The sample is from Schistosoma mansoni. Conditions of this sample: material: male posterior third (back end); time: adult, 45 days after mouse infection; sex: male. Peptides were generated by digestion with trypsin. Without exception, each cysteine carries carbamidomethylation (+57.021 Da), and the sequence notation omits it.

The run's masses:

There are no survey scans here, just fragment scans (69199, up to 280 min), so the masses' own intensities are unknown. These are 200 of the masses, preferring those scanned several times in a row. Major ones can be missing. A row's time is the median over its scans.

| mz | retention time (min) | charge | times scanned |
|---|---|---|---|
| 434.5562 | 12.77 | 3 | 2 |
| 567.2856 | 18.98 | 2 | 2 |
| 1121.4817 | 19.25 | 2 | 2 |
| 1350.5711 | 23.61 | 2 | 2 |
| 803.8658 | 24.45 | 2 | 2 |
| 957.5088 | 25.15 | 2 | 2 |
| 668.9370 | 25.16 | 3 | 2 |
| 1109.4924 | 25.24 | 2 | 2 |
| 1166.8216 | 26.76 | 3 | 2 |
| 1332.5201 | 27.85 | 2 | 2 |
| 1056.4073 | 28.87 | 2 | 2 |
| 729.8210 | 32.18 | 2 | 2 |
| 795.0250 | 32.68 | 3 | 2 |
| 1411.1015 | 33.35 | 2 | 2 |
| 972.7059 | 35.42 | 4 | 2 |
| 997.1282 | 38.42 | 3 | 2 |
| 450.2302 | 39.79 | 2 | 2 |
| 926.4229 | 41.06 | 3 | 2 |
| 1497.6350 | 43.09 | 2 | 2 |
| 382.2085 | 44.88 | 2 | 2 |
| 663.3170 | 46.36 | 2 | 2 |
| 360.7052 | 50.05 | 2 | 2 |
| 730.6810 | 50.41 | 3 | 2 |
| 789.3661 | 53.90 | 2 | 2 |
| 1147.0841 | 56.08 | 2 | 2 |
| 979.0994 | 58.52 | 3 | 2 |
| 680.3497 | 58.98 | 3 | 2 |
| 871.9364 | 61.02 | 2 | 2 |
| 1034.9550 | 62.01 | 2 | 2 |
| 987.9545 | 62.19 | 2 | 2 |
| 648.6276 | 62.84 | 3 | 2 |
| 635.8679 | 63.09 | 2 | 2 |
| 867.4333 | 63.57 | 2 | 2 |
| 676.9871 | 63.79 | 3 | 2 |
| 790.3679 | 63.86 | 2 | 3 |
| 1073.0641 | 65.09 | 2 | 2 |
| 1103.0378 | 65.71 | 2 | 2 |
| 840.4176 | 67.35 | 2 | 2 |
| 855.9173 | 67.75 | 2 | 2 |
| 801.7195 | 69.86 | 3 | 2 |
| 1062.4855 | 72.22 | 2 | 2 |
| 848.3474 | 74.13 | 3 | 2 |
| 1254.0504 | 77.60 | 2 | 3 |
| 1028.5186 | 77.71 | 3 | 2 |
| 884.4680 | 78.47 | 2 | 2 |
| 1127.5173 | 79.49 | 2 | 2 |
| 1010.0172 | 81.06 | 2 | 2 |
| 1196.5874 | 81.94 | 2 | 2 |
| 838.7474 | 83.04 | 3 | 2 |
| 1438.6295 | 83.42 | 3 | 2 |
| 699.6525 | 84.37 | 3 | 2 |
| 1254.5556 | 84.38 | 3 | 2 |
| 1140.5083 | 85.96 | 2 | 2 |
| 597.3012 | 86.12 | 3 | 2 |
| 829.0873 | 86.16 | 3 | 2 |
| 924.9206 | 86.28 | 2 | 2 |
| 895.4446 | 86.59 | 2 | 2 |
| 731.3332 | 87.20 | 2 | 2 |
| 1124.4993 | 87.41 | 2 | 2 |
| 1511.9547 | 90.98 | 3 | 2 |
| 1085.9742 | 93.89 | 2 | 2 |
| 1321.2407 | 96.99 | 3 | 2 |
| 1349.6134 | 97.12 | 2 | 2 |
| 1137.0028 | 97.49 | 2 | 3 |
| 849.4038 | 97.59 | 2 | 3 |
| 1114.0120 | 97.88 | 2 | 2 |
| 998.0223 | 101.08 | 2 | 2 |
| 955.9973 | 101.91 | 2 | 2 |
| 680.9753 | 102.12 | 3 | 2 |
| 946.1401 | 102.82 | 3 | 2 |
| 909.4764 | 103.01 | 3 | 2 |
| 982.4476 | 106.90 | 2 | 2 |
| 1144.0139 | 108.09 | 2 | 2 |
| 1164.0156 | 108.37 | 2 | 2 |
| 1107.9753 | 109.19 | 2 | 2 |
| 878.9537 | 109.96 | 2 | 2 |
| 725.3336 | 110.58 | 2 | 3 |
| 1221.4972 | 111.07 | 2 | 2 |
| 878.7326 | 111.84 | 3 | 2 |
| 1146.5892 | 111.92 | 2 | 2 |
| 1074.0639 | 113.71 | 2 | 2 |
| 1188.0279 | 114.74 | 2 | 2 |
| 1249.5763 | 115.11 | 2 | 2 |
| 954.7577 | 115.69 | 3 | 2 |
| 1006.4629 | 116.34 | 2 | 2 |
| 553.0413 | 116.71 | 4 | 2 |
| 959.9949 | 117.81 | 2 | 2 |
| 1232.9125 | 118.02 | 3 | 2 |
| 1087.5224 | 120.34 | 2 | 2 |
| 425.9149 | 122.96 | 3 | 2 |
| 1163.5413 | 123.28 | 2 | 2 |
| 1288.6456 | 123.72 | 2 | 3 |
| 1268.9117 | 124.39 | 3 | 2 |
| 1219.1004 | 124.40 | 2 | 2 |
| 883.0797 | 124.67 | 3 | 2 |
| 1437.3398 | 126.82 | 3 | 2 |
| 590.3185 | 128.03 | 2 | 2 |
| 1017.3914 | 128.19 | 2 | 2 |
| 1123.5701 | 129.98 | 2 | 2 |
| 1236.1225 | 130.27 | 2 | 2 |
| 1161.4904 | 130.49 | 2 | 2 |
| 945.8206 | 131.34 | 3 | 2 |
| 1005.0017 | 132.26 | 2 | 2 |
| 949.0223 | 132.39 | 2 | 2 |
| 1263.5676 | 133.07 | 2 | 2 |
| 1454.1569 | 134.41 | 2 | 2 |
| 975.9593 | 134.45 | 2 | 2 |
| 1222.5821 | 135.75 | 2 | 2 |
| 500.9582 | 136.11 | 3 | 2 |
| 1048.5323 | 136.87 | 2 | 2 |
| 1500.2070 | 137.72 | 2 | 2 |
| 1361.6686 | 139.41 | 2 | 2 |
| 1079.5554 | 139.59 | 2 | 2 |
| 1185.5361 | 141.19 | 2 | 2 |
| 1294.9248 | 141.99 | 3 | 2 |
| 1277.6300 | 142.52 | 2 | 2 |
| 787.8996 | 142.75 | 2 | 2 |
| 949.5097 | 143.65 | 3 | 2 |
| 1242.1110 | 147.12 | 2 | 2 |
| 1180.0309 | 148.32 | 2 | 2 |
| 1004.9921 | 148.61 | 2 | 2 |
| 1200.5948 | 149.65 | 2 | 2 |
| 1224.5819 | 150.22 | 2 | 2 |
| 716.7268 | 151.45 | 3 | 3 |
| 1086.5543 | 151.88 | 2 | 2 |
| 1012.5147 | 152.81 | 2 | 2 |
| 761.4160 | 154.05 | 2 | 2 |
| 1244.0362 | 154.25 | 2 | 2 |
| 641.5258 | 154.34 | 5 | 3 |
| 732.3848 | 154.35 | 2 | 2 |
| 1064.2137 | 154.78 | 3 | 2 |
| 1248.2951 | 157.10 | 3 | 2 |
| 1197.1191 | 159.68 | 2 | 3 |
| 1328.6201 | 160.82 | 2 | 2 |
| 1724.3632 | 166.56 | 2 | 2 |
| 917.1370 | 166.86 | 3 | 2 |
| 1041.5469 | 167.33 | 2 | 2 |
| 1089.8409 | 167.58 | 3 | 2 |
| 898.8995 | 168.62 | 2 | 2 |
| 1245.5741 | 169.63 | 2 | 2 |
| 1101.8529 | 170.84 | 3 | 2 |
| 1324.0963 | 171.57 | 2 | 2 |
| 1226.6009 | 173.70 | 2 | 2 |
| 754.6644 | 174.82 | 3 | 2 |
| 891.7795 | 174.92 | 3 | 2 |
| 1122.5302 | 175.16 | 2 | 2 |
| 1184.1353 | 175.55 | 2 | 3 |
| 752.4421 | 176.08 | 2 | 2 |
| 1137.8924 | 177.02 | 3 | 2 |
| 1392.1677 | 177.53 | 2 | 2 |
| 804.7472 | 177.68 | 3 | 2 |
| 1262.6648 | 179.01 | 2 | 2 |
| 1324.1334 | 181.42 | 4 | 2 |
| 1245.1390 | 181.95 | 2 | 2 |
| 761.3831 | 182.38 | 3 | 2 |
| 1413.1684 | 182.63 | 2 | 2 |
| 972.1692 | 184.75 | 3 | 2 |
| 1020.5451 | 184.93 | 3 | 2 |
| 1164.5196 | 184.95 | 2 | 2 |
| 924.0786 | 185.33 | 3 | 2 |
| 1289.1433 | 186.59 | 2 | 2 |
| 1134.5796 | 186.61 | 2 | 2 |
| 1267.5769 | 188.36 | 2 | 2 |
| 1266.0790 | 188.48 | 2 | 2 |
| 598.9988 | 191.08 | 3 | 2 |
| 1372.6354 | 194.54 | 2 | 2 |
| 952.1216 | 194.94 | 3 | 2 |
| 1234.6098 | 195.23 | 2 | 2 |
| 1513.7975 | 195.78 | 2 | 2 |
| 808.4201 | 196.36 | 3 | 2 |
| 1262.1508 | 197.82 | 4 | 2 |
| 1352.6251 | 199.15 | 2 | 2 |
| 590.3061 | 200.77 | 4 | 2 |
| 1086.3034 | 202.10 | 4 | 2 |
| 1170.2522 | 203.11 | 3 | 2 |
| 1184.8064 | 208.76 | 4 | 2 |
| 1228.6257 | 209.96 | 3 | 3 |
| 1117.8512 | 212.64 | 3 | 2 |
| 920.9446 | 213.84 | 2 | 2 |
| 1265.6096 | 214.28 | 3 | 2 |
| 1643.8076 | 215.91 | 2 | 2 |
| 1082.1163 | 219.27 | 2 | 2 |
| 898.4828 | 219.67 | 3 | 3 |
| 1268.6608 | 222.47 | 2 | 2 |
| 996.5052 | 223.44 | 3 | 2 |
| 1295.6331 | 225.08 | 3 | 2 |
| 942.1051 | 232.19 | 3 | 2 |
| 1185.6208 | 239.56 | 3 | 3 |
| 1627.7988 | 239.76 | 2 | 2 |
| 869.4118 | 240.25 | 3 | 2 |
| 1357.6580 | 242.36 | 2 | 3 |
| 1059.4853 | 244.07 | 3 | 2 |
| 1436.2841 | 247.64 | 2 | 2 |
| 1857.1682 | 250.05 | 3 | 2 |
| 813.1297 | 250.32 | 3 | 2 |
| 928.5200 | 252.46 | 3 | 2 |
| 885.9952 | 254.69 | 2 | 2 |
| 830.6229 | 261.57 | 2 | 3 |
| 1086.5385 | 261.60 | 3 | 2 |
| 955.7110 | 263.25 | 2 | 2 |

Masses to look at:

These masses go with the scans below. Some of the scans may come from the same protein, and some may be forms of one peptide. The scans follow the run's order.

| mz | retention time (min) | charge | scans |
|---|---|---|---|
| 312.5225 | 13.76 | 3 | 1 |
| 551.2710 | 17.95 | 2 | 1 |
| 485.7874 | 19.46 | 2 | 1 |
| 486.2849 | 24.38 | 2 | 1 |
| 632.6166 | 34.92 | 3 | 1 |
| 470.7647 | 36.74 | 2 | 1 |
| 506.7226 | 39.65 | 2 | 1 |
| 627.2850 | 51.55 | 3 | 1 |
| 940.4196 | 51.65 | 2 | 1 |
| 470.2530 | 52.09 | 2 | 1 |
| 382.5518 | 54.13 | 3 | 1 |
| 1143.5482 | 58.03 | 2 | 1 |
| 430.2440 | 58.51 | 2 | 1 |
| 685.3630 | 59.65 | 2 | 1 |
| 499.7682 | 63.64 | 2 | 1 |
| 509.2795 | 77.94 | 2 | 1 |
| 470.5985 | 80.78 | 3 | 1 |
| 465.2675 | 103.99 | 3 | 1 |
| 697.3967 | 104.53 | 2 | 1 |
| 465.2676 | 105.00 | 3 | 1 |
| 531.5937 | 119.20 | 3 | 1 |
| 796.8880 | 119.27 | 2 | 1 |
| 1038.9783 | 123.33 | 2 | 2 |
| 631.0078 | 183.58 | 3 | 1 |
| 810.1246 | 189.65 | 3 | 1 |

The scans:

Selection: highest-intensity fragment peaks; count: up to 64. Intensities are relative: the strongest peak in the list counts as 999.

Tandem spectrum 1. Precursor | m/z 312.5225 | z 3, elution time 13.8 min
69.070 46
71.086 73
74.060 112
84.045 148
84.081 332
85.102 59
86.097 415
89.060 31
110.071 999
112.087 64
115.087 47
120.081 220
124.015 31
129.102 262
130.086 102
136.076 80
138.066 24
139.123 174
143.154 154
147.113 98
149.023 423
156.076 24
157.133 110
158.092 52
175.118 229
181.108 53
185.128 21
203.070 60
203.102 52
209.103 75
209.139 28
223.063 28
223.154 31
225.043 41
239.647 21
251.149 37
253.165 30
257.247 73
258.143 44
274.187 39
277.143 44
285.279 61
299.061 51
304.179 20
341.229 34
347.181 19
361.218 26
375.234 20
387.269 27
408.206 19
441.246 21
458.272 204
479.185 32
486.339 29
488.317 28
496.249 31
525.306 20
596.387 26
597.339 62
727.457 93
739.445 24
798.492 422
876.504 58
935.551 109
Marked peaks: imm(L/I) (86.097), imm(H) (110.071), imm(R-NH3) (112.087), internal-AI-CO (157.133), y1-NH3 (158.092), y1 (175.118), a2 (181.108), internal-AI (185.128), b2 (209.103), b4^2+ (239.647), y2 (274.187), b3-H2O (304.179), internal-AIR (341.229), y3 (361.218), y4-NH3 (441.246), y4 (458.272), y6 (727.457), y7 (798.492), parent (935.551)
Peptide: HAIRPSVR [99%]
Protein: TIR domain-containing protein (A0A5K4F3K7)

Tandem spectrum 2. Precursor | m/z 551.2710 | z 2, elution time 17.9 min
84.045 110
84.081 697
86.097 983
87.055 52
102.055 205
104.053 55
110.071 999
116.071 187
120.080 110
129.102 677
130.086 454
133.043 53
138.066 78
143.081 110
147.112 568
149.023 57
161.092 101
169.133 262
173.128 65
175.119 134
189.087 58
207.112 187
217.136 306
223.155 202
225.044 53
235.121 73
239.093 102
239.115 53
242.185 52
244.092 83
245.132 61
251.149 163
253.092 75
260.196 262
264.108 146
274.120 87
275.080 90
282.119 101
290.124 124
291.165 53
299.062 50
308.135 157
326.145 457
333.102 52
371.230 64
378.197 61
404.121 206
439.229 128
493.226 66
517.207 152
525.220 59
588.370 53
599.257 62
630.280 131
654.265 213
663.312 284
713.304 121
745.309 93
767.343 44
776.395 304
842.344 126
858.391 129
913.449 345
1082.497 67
Marked peaks: imm(E-H2O) (84.045), imm(K-NH3) (84.081), imm(L/I) (86.097), imm(N) (87.055), imm(E) (102.055), imm(H) (110.071), y1-H2O (129.102), y1-NH3 (130.086), imm(C(cam)) (133.043), y1 (147.112), a2 (161.092), b2 (189.087), internal-HI-CO (223.155), internal-TH (239.115), y2-H2O (242.185), internal-NE (244.092), internal-HI (251.149), y2 (260.196), internal-IC (274.120), internal-CN (275.080), b3-H2O (308.135), b3 (326.145), y3-H2O (371.230), internal-CNE (404.121), b4 (439.229), internal-ICNE (517.207), internal-HICN (525.220), b5 (599.257), y5 (663.312), b6 (713.304), y6 (776.395), b7 (842.344), y7 (913.449)
Peptide: STHICNELK [99%]
Protein: RNA helicase (G4LXB6)

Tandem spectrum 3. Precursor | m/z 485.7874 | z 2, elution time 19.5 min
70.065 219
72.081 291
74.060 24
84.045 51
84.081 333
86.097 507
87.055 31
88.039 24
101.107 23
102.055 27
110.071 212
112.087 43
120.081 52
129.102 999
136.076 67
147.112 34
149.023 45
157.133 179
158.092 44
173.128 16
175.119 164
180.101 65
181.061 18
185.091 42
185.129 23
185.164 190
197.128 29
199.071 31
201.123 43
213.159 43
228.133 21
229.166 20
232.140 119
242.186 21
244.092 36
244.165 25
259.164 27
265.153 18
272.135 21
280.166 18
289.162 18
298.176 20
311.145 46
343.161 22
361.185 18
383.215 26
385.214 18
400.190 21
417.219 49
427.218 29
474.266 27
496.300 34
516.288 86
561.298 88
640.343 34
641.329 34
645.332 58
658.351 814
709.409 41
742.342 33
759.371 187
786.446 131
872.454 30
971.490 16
Marked peaks: imm(P) (70.065), imm(E-H2O) (84.045), imm(K-NH3) (84.081), imm(L/I) (86.097), imm(K) (101.107), imm(E) (102.055), imm(R-NH3) (112.087), a2 (157.133), y1-NH3 (158.092), internal-SI-CO (173.128), y1 (175.119), internal-PS (185.091), b2 (185.129), b4-NH3^2+ (197.128), internal-SI (201.123), y2 (232.140), internal-IK (242.186), internal-PSI-H2O (280.166), internal-PSI (298.176), y3 (361.185), y7-NH3^2+ (385.214), internal-PSIE (427.218), y4 (474.266), y5 (561.298), y6-H2O (640.343), y6-NH3 (641.329), y6 (658.351), y7 (786.446)
Peptide: AIKPSIEGR [99%]
Protein: RNA helicase (G4LXB6)
Likely also present: VLNEVQNR, 2+, precursor 486.27. Ions: b2 (213.159), y2 (289.162), y3 (417.219), y4 (516.288), y5 (645.332), y6 (759.371), y7 (872.454)

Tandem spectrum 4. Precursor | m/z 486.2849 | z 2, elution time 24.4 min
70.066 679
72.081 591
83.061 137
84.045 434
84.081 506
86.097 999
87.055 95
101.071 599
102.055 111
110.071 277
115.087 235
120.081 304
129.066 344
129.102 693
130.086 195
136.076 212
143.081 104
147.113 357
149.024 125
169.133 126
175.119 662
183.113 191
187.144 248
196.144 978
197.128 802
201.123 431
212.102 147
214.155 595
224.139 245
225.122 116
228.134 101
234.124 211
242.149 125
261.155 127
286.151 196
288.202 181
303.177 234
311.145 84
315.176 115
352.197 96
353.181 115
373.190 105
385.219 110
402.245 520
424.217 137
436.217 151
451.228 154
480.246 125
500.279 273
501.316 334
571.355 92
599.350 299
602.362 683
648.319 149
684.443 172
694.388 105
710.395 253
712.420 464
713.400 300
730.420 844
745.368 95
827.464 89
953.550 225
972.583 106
Marked peaks: imm(V) (72.081), imm(Q-NH3) (84.045), imm(L/I) (86.097), a1 (101.071), y1 (175.119), internal-TV-H2O (183.113), internal-TV (201.123), a2 (214.155), b2-H2O (224.139), b2-NH3 (225.122), internal-VQ (228.134), b2 (242.149), y2-NH3 (286.151), y2 (303.177), b3-H2O (352.197), b3-NH3 (353.181), y3-NH3 (385.219), y3 (402.245), y4 (501.316), y5 (602.362), y6-NH3 (713.400), y6 (730.420)
Peptide: QIQTVVQR [99%]
Protein: RNA helicase (G4LXB6)

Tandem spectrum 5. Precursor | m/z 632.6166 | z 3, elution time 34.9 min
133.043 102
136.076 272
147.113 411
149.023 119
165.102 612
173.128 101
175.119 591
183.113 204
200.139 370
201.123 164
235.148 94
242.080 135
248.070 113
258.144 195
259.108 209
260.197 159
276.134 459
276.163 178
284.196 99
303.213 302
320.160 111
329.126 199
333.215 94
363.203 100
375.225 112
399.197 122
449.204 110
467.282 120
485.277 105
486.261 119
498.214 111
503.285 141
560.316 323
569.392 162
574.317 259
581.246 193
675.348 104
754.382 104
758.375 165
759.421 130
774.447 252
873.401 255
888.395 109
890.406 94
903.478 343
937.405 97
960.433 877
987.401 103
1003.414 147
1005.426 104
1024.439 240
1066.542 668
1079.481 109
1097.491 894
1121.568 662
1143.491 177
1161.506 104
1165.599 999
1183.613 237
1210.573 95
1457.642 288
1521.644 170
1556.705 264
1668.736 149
Marked peaks: imm(C(cam)) (133.043), y1 (175.119), b2-NH3 (259.108), b2 (276.134), y2 (303.213), y4 (560.316), y9^2+ (581.246), y5 (675.348), y6-CH4SO (758.375), y7 (937.405), y8-CH4SO (960.433), y8 (1024.439), y9-CH4SO (1097.491), y9-H2O (1143.491), y9 (1161.506), y12-CH4SO (1457.642), y12 (1521.644), y13-CH4SO (1556.705)
Peptide: FQVSCIHSDM(+15.99)DQEKR [99%]
Protein: RNA helicase (G4LXB6)

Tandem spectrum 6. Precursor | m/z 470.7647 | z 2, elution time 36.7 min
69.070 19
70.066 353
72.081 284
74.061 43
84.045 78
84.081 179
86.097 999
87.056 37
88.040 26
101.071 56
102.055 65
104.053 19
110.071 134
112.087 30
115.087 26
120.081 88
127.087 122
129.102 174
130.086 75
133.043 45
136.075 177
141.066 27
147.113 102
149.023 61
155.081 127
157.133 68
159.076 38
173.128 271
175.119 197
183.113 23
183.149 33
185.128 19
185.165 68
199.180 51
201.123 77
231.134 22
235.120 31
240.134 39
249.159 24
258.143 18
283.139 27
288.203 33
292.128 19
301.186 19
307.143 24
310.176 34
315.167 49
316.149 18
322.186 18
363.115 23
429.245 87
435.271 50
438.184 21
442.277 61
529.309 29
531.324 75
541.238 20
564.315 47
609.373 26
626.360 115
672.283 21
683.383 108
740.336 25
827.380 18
Marked peaks: imm(P) (70.066), imm(L/I) (86.097), imm(R-NH3) (112.087), y1 (175.119), b3-H2O (240.134), b3 (258.143), y2 (288.203), b4 (315.167), y4 (442.277), y5 (529.309), y6 (626.360), y7 (683.383)
Peptide: GSLGPSPGLR [99%]
Protein: TIR domain-containing protein (A0A5K4F3K7)

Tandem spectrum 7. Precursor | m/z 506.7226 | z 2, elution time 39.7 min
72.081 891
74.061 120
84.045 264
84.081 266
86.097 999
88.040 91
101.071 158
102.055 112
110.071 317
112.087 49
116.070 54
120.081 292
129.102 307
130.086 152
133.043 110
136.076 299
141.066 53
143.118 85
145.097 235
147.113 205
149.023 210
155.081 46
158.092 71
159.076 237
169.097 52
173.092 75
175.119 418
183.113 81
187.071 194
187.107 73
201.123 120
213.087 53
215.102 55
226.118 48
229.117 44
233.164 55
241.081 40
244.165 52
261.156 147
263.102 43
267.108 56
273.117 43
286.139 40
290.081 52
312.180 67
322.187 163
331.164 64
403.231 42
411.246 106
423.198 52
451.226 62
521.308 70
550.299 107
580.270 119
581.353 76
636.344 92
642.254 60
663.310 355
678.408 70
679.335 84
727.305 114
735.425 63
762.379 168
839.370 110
Marked peaks: imm(V) (72.081), imm(E-H2O) (84.045), a1 (88.040), imm(E) (102.055), imm(R-NH3) (112.087), imm(F) (120.081), y1-NH3 (158.092), a2 (159.076), y1 (175.119), b2 (187.071), b3 (286.139), y2 (322.187), y3 (451.226), y4 (580.270), y5-CH4SO (663.310), y5 (727.305), y6-CH4SO (762.379)
Peptide: DAVM(+15.99)EEFR [99%]
Protein: RNA helicase (G4LXB6)

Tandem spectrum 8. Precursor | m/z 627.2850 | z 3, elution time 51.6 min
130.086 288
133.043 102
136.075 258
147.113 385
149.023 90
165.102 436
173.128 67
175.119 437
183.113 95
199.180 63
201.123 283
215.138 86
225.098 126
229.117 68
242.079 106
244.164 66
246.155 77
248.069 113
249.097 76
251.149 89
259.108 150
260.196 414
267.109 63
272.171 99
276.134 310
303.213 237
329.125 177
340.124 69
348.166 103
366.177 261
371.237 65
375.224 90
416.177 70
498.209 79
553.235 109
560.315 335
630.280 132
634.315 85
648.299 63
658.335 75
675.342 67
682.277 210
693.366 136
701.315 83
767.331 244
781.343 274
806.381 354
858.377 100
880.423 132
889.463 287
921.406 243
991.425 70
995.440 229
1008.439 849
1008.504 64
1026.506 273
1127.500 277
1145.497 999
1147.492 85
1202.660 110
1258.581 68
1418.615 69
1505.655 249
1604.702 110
Against scan 5, this peptide measures about 15.99 Da lighter. Shared peaks include that scan's b2, y1, y2, y4 and y5. Moved by the same mass: that scan's y7 to 921.406, y8 to 1008.439, y9 to 1145.497, y12 to 1505.655.
Marked peaks: imm(C(cam)) (133.043), y1 (175.119), internal-HS (225.098), internal-SC (248.069), internal-IH (251.149), b2-NH3 (259.108), b2 (276.134), y2 (303.213), internal-HSD (340.124), internal-SCIH (498.209), y4 (560.315), y5 (675.342), y6 (806.381), y14-NH3^2+ (858.377), y7 (921.406), y8 (1008.439), y9 (1145.497), y10 (1258.581), y11 (1418.615), y12 (1505.655), y13 (1604.702)
Peptide: FQVSCIHSDMDQEKR [99%]
Protein: RNA helicase (G4LXB6)

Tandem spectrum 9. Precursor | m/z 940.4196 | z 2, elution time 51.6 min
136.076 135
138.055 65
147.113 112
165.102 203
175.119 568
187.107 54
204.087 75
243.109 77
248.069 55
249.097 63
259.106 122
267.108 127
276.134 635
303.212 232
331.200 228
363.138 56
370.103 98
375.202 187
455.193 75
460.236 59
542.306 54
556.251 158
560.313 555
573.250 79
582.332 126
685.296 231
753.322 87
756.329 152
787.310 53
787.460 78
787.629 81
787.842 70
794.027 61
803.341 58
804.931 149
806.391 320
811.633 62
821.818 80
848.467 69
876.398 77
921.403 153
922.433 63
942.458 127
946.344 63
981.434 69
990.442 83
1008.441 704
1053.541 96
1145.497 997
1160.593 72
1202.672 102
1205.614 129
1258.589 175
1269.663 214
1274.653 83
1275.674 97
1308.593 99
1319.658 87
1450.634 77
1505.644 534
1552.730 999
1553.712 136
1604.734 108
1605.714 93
The same neutral mass as scan 8, in a different charge state and at about the same time. Shared peaks include scan 8's y4, y6, y7, y8, y9, y10, y12 and y13.
Marked peaks: y1 (175.119), internal-VS (187.107), internal-SC (248.069), b2-NH3 (259.106), b2 (276.134), y2 (303.212), b3 (375.202), y4-H2O (542.306), y4 (560.313), y9^2+ (573.250), y12^2+ (753.322), y6 (806.391), y7 (921.403), y8-H2O (990.442), y8 (1008.441), y9 (1145.497), y10 (1258.589), y12 (1505.644), y13 (1604.734)
Peptide: FQVSCIHSDMDQEKR [99%]
Protein: RNA helicase (G4LXB6)

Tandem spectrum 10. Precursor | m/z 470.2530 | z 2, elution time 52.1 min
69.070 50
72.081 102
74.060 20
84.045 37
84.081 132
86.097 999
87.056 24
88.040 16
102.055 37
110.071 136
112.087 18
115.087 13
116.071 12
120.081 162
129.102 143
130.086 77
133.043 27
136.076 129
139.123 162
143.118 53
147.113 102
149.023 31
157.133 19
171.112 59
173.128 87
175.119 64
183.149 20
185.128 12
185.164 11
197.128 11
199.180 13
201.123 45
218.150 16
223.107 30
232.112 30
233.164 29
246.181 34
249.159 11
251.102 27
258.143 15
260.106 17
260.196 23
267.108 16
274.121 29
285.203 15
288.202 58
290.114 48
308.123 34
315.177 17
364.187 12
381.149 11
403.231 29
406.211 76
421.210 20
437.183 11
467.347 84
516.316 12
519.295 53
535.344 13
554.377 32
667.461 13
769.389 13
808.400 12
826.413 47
Marked peaks: imm(V) (72.081), imm(K-NH3) (84.081), imm(L/I) (86.097), y1-H2O (129.102), y1-NH3 (130.086), imm(C(cam)) (133.043), imm(Y) (136.076), a2 (143.118), y1 (147.113), b2 (171.112), internal-SY-CO (223.107), internal-CV-CO (232.112), y2 (246.181), internal-SY (251.102), b3 (258.143), internal-CV (260.106), internal-LC (274.121), internal-GSY-H2O (290.114), internal-GSY (308.123), internal-SYL (364.187), y3 (406.211), b4 (421.210), internal-YLC (437.183), y4 (519.295), y6 (769.389), y7-H2O (808.400), y7 (826.413)
Peptide: IGSYLCVK [99%]
Protein: RNA helicase (G4LXB6)

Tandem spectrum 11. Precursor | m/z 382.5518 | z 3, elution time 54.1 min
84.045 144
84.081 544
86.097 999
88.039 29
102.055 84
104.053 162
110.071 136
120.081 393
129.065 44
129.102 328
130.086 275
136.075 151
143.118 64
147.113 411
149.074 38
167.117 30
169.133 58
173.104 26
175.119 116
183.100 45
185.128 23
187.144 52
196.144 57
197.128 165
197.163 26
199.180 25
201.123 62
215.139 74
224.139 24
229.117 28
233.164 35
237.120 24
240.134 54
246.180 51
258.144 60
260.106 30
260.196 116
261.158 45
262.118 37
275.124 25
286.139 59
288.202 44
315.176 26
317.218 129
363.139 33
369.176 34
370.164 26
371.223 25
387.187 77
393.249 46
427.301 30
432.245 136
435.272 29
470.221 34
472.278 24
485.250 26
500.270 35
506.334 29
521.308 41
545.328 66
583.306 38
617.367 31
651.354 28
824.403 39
Marked peaks: imm(E-H2O) (84.045), imm(K-NH3) (84.081), imm(L/I) (86.097), imm(D) (88.039), imm(E) (102.055), y1-H2O (129.102), y1-NH3 (130.086), y1 (147.113), internal-LT-CO (187.144), internal-LT-H2O (197.128), internal-LD-CO (201.123), internal-LT (215.139), internal-LD (229.117), b2-H2O (240.134), b2 (258.144), y2 (260.196), internal-LDG (286.139), y6-NH3^2+ (315.176), y3 (317.218), b3-H2O (369.176), b3-NH3 (370.164), b3 (387.187), y4 (432.245), a4 (472.278), b4 (500.270), y5 (545.328), b5-H2O (583.306)
Peptide: KEELTLDGIK [99%]
Protein: RNA helicase (G4LXB6)

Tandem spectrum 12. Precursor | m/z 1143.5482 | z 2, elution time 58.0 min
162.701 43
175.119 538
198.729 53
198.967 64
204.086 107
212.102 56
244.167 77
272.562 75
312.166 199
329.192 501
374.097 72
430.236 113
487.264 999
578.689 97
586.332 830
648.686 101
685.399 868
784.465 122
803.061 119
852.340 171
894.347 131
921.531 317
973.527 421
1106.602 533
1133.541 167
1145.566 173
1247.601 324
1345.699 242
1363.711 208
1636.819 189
Marked peaks: y1 (175.119), y3-NH3 (312.166), y3 (329.192), y4 (430.236), y5 (487.264), y6 (586.332), y7 (685.399), y8 (784.465), y9 (921.531), y11 (1106.602), y13-NH3 (1345.699)
Peptide: TSQDM(+15.99)ACLQQGQHVVVGTPGR picked at isotope +1 [35%] / TSQDM(+15.99)ACLQQ(+0.98)GQHVVVGTPGR [30%] / TSQDM(+15.99)ACLQ(+0.98)QGQHVVVGTPGR [25%]
Protein: RNA helicase (G4LXB6)

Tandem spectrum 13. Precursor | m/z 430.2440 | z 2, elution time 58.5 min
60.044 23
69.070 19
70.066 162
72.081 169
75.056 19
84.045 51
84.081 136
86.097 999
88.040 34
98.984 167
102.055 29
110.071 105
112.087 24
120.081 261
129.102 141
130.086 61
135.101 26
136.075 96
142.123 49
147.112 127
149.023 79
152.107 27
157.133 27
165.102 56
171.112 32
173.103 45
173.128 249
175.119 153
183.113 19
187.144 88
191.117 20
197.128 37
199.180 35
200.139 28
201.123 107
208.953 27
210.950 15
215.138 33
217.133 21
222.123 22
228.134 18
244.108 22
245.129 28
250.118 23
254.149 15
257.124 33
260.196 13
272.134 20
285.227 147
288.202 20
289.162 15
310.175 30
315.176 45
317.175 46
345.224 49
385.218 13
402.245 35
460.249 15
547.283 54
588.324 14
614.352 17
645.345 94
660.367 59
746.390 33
Marked peaks: imm(L/I) (86.097), imm(R-NH3) (112.087), y1 (175.119), a2 (187.144), b2-H2O (197.128), b2 (215.138), b3-H2O (254.149), y2-NH3 (272.134), y2 (289.162), y3-NH3 (385.218), y3 (402.245), y4 (588.324), y5 (645.345), y6 (746.390)
Peptide: LTGWLNR [99%]
Protein: TIR domain-containing protein (A0A5K4F3K7)

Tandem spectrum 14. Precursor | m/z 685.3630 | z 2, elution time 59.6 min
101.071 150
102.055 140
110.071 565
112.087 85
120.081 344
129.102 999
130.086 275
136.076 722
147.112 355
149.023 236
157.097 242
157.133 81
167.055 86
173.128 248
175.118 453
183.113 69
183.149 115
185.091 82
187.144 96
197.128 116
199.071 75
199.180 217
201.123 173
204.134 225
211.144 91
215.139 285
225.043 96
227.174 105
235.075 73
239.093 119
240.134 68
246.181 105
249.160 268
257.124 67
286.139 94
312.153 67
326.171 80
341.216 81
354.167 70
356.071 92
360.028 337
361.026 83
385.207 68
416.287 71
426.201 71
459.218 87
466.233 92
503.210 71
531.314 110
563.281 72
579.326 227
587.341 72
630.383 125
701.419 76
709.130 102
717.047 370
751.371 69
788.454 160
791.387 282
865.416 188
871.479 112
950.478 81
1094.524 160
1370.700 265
Marked peaks: imm(Q) (101.071), imm(H) (110.071), imm(F) (120.081), y1-H2O (129.102), y1-NH3 (130.086), y1 (147.112), a2 (199.180), y2 (204.134), b2 (227.174), internal-PID (326.171), y4 (466.233), b5 (579.326), y7 (791.387)
Peptide: LISQHPIDFN(+0.98)GK [40%]
Protein: TIR domain-containing protein (A0A5K4F3K7), if the peptide is right

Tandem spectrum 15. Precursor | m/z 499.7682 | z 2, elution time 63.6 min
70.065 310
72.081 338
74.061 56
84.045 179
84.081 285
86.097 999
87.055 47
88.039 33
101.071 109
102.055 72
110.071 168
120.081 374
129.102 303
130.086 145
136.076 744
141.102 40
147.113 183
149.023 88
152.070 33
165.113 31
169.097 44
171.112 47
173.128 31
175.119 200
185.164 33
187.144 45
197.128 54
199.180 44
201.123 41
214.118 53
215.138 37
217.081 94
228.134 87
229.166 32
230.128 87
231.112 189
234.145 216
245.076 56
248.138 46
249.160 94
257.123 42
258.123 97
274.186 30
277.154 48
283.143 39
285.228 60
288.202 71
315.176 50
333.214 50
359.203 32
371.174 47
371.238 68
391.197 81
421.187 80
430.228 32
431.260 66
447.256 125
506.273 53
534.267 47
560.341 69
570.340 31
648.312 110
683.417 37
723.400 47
Marked peaks: imm(V) (72.081), imm(Q-NH3) (84.045), imm(K-NH3) (84.081), imm(L/I) (86.097), imm(N) (87.055), a1 (101.071), imm(F) (120.081), y1-H2O (129.102), y1-NH3 (130.086), imm(Y) (136.076), y1 (147.113), internal-NV (214.118), internal-IN (228.134), y2 (234.145), a2 (248.138), internal-YI-CO (249.160), b2-H2O (258.123), internal-YI (277.154), y3 (333.214), internal-YIN (391.197), b3-H2O (421.187), y4-NH3 (430.228), y4 (447.256), b4-H2O (534.267), y5 (560.341), b5-H2O (648.312), y6 (723.400)
Peptide: QFYINVSK [99%]
Protein: RNA helicase (G4LXB6)

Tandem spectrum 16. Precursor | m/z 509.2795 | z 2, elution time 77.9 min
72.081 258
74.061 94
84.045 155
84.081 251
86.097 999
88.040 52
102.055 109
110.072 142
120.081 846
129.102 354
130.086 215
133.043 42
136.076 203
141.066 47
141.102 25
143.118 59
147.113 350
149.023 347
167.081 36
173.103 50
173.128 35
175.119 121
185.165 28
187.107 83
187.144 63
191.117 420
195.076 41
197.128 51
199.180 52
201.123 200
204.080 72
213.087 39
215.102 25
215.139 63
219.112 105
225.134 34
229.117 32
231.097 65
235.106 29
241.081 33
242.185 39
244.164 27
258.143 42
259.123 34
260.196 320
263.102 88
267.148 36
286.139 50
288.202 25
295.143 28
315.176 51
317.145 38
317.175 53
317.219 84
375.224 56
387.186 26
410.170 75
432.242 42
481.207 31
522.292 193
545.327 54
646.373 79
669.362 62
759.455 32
Compared with scan 11, the neutral mass is about 128.09 Da lighter. Shared peaks include scan 11's y1, y2, y3, y4 and y5.
Marked peaks: imm(T) (74.061), imm(E-H2O) (84.045), imm(K-NH3) (84.081), imm(L/I) (86.097), imm(D) (88.040), a1 (102.055), y1-H2O (129.102), y1-NH3 (130.086), y1 (147.113), a2 (231.097), b2-H2O (241.081), y2-H2O (242.185), y2 (260.196), internal-LDG (286.139), y6-NH3^2+ (315.176), y3 (317.219), internal-TLDG (387.186), y4 (432.242), y5 (545.327), y6 (646.373), y7 (759.455)
Peptide: EELTLDGIK [90%]
Protein: RNA helicase (G4LXB6)

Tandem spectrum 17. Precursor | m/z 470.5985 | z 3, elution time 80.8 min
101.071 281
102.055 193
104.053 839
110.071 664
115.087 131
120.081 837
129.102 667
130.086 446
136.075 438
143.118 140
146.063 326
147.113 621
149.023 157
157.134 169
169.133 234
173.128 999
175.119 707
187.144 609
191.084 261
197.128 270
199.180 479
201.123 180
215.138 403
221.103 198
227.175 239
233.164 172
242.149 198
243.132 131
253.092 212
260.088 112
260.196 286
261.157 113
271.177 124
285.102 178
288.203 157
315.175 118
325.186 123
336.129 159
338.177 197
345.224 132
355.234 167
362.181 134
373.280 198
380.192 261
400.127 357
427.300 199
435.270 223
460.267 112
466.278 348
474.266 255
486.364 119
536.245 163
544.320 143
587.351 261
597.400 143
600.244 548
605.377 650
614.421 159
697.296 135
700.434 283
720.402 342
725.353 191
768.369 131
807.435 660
Marked peaks: imm(Q) (101.071), imm(M) (104.053), imm(H) (110.071), y1-H2O (129.102), y1-NH3 (130.086), y1 (147.113), a2 (173.128), y3^2+ (187.144), b2 (201.123), y2 (260.196), internal-PVQ (325.186), internal-QIL (355.234), y3 (373.280), internal-M(+15.99)HD (400.127), y4 (486.364), b5-CH4SO (536.245), y5-NH3 (597.400), b5 (600.244), y5 (614.421), b6 (697.296)
Peptide: SIM(+15.99)HDPVQILIK [99%]
Protein: RNA helicase (G4LXB6)
Likely also present: MSDGLFLR, 2+, precursor 469.74. Ions: y1 (175.119), y2 (288.203), y3 (435.270), y5 (605.377), y6 (720.402), y7 (807.435)

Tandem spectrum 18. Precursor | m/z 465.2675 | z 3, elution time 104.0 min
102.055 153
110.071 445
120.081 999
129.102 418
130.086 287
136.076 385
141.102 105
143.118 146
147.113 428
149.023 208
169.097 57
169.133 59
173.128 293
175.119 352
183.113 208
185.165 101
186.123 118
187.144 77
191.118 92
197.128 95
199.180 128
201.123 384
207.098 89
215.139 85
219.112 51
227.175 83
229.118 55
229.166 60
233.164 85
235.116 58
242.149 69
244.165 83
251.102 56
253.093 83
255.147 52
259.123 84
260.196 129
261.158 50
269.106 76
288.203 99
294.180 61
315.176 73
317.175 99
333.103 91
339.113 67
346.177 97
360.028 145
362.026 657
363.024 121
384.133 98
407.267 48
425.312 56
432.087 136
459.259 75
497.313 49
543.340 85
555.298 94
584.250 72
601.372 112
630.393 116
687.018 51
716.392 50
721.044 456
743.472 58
Compared with scan 17, the neutral mass is about 15.99 Da lighter. Recurring here: scan 17's b2, y1, y2 and y3^2+. Shifted by that mass: that scan's b5 to 584.250.
Marked peaks: imm(H) (110.071), y1-H2O (129.102), y1-NH3 (130.086), y1 (147.113), a2 (173.128), b2-H2O (183.113), y3^2+ (187.144), b2 (201.123), b4^2+ (235.116), y2 (260.196), internal-MHD (384.133), parent-H2O^3+ (459.259), b5 (584.250)
Peptide: SIMHDPVQILIK [99%]
Protein: RNA helicase (G4LXB6)

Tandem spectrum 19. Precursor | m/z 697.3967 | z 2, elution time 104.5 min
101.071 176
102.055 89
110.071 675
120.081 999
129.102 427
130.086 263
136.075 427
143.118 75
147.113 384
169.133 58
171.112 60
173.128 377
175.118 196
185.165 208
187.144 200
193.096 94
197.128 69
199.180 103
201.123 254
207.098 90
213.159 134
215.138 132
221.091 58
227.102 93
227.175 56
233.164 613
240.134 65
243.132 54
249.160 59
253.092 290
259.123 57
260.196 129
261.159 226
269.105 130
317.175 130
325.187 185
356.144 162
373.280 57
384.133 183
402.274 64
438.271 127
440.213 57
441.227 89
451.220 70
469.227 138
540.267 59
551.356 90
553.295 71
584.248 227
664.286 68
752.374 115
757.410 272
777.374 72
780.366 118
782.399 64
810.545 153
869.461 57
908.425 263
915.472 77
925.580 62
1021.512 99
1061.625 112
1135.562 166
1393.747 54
Same neutral mass as scan 18, in a different charge state. Shared peaks include that scan's b2, b5, y1 and y2.
Marked peaks: imm(Q) (101.071), imm(H) (110.071), y1-H2O (129.102), y1-NH3 (130.086), y1 (147.113), a2 (173.128), b2 (201.123), y2 (260.196), internal-PVQ (325.187), y3 (373.280), internal-MHD (384.133), internal-PVQI (438.271), internal-DPVQ (440.213), a4 (441.227), b4 (469.227), internal-PVQIL (551.356), b5 (584.248), a7 (752.374), b7 (780.366), y7 (810.545), b8 (908.425), y8 (925.580), b9 (1021.512)
Peptide: SIMHDPVQILIK [99%]
Protein: RNA helicase (G4LXB6)

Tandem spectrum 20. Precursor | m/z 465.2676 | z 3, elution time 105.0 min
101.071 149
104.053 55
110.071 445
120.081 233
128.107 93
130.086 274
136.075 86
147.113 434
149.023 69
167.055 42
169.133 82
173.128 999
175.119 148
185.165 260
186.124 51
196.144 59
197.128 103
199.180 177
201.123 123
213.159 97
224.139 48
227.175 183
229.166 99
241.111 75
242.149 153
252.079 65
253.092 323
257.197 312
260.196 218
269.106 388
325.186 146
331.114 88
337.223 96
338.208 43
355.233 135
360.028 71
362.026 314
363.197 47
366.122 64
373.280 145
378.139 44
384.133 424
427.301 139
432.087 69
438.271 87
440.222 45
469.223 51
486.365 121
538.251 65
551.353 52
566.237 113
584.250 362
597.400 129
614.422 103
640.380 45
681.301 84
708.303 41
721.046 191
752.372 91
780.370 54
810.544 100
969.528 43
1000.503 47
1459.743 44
The same precursor as scan 18. The peaks in common include scan 18's b2, b5, y1 and y2.
Marked peaks: imm(Q) (101.071), imm(M) (104.053), imm(H) (110.071), y1-NH3 (130.086), y1 (147.113), a2 (173.128), b2 (201.123), y2 (260.196), internal-PVQ (325.186), internal-QIL (355.233), y3 (373.280), internal-MHD (384.133), internal-PVQI (438.271), b4 (469.223), y4 (486.365), internal-PVQIL (551.353), b5-H2O (566.237), b5 (584.250), y5-NH3 (597.400), y5 (614.422), b6 (681.301), a7 (752.372), b7 (780.370), y7 (810.544)
Peptide: SIMHDPVQILIK [99%]
Protein: RNA helicase (G4LXB6)

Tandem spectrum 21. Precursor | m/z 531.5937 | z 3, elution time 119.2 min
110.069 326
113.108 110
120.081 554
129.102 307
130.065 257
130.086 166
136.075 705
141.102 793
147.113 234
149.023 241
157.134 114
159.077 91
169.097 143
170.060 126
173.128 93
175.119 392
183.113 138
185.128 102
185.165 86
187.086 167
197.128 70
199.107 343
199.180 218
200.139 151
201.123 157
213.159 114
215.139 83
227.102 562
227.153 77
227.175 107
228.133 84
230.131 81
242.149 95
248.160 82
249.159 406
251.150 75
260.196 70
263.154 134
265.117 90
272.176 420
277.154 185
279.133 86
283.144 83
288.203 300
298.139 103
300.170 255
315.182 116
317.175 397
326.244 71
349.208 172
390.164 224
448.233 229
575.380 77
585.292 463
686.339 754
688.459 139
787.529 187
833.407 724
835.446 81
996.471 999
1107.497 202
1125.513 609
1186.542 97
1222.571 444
Marked peaks: imm(H) (110.069), imm(F) (120.081), imm(Y) (136.075), internal-AP-CO (141.102), internal-AP (169.097), y1 (175.119), internal-PE-CO (199.107), internal-PE (227.102), a2 (272.176), y2 (288.203), internal-APE (298.139), b2 (300.170), internal-PEY (390.164), y3 (448.233), y4 (585.292), y5 (686.339), y6 (833.407), y7 (996.471), y8-H2O (1107.497), y8 (1125.513), y9 (1222.571)
Peptide: IWAPEYFTHCLR [95%]
Protein: TIR domain-containing protein (A0A5K4F3K7)

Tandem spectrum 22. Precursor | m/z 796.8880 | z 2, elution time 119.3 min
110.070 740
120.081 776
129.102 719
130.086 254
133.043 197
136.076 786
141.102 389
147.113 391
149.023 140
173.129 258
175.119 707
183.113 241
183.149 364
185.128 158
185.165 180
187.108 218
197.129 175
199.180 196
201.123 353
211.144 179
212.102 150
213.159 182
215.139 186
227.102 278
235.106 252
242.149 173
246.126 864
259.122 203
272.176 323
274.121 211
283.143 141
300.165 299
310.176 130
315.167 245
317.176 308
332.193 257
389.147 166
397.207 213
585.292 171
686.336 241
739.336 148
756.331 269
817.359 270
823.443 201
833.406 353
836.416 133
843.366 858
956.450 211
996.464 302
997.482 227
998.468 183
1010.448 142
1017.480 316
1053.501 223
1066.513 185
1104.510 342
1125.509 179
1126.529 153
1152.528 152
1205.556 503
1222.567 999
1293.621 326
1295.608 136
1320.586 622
The same neutral mass as scan 21, at another charge and at about the same time. Shared peaks include scan 21's b2, y1, y4, y5, y6, y7, y8 and y9.
Marked peaks: imm(H) (110.070), imm(F) (120.081), imm(C(cam)) (133.043), imm(Y) (136.076), y1 (175.119), a2 (272.176), b2 (300.165), y4 (585.292), y5 (686.336), y6 (833.406), y7 (996.464), y8 (1125.509), y9-NH3 (1205.556), y9 (1222.567), y10 (1293.621)
Peptide: IWAPEYFTHCLR [99%]
Protein: TIR domain-containing protein (A0A5K4F3K7)

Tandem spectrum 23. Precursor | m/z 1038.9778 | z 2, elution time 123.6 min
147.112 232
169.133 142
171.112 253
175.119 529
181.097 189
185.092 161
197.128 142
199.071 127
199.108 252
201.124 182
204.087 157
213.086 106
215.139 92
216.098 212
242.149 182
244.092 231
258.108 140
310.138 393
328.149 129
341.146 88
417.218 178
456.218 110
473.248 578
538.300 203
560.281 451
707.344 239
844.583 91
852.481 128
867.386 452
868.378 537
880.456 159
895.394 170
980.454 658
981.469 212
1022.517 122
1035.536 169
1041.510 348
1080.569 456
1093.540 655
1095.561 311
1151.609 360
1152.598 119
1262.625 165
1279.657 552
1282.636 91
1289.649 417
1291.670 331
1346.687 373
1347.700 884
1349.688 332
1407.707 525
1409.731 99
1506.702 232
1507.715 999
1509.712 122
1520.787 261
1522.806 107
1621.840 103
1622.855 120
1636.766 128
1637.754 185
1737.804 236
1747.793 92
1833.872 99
Marked peaks: y1 (175.119), a2 (216.098), b2 (244.092), internal-EPT-H2O (310.138), internal-EPT (328.149), b3 (341.146), y4-NH3 (456.218), y4 (473.248), y5 (560.281), y6 (707.344), y7 (867.386), y8 (980.454), y9 (1093.540), y11 (1289.649), y12 (1346.687), y13 (1506.702), y16 (1833.872)
Peptide: NEPTECGPVLLCFSPSNR [99%]
Protein: TIR domain-containing protein (A0A5K4F3K7)

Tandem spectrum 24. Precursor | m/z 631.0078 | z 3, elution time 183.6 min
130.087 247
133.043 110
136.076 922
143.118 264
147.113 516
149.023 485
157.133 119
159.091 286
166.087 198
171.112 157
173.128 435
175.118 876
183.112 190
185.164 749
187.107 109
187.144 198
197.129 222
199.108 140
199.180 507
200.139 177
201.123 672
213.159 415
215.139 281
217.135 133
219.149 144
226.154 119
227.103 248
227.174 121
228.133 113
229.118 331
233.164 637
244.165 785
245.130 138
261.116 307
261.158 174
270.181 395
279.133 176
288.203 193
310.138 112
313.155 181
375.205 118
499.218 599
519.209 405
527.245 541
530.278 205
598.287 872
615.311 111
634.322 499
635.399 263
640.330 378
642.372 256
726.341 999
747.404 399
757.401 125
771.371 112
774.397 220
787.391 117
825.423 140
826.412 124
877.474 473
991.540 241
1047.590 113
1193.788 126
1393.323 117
Marked peaks: y1-NH3 (130.087), y1 (147.113), y2-H2O (226.154), a2 (233.164), y2 (244.165), b2 (261.158), y3 (375.205), y6 (634.322), y7 (747.404), b7 (787.391), y9 (991.540)
Peptide: FLPETAQIMLLSATMPK [99%]
Protein: RNA helicase (G4LXB6)

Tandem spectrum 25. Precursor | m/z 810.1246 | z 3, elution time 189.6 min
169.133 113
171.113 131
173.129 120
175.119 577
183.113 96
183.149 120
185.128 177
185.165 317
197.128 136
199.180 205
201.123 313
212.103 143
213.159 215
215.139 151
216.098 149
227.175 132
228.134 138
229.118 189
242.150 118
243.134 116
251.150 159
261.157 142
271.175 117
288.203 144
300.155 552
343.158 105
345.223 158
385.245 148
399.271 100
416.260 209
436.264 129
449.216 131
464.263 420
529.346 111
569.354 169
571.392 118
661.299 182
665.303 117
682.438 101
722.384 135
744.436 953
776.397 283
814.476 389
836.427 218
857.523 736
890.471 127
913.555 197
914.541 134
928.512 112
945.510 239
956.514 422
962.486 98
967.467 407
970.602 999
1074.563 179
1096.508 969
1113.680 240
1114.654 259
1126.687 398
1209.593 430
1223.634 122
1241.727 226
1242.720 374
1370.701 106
Marked peaks: b2 (171.113), y1 (175.119), b3 (228.134), internal-IAG (242.150), y2-NH3 (271.175), y2 (288.203), internal-GGID (343.158), y3 (345.223), y4 (416.260), a5 (436.264), b5 (464.263), y5 (529.346), y7 (744.436), b8 (776.397), y8 (857.523), y9 (970.602), b12 (1074.563), y11 (1126.687), y12 (1241.727)
Peptide: GLGHVPSQIAGGIDGVLLSQLAGLR [99%]
Protein: TIR domain-containing protein (A0A5K4F3K7)

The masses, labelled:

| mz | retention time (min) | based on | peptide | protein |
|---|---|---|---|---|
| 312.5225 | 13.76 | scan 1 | HAIRPSVR | TIR domain-containing protein (A0A5K4F3K7) |
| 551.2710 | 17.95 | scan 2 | STHICNELK | RNA helicase (G4LXB6) |
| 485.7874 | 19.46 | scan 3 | AIKPSIEGR | RNA helicase (G4LXB6) |
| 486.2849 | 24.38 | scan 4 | QIQTVVQR | RNA helicase (G4LXB6) |
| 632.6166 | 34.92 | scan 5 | FQVSCIHSDM(+15.99)DQEKR | RNA helicase (G4LXB6) |
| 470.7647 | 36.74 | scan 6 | GSLGPSPGLR | TIR domain-containing protein (A0A5K4F3K7) |
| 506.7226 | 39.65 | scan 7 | DAVM(+15.99)EEFR | RNA helicase (G4LXB6) |
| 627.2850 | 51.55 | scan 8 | FQVSCIHSDMDQEKR | RNA helicase (G4LXB6) |
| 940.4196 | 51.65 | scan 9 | FQVSCIHSDMDQEKR | RNA helicase (G4LXB6) |
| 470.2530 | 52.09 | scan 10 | IGSYLCVK | RNA helicase (G4LXB6) |
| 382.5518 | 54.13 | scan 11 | KEELTLDGIK | RNA helicase (G4LXB6) |
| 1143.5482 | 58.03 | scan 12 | TSQDM(+15.99)ACLQQGQHVVVGTPGR picked at isotope +1 (uncertain) | RNA helicase (G4LXB6) |
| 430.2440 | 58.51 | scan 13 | LTGWLNR | TIR domain-containing protein (A0A5K4F3K7) |
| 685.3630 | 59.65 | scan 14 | LISQHPIDFN(+0.98)GK (only a guess) | TIR domain-containing protein (A0A5K4F3K7), if the peptide is right |
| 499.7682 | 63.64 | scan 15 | QFYINVSK | RNA helicase (G4LXB6) |
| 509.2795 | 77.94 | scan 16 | EELTLDGIK | RNA helicase (G4LXB6) |
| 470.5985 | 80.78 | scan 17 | SIM(+15.99)HDPVQILIK | RNA helicase (G4LXB6) |
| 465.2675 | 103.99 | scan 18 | SIMHDPVQILIK | RNA helicase (G4LXB6) |
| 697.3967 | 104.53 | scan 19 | SIMHDPVQILIK | RNA helicase (G4LXB6) |
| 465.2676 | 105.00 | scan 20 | SIMHDPVQILIK | RNA helicase (G4LXB6) |
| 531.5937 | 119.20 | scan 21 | IWAPEYFTHCLR | TIR domain-containing protein (A0A5K4F3K7) |
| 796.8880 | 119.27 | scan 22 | IWAPEYFTHCLR | TIR domain-containing protein (A0A5K4F3K7) |
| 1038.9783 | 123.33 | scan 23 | NEPTECGPVLLCFSPSNR | TIR domain-containing protein (A0A5K4F3K7) |
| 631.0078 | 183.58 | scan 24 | FLPETAQIMLLSATMPK | RNA helicase (G4LXB6) |
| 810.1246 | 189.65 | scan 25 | GLGHVPSQIAGGIDGVLLSQLAGLR | TIR domain-containing protein (A0A5K4F3K7) |

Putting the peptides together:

- Scans 1, 6, 13, 21, 22, 23 and 25: 6 peptides of TIR domain-containing protein (A0A5K4F3K7). These scans cover residues 45-62, 166-172, 260-269, 309-316 and 331-367 of its 420 residues. Scan 14 may belong here too.
- Scans 2, 3, 4, 5, 7, 8, 9, 10, 11, 12, 15, 16, 17, 18, 19, 20 and 24: 12 peptides of RNA helicase (G4LXB6). These scans cover residues 49-57, 102-117, 127-147, 188-204, 212-241, 271-279 and 283-305 of its 392 residues.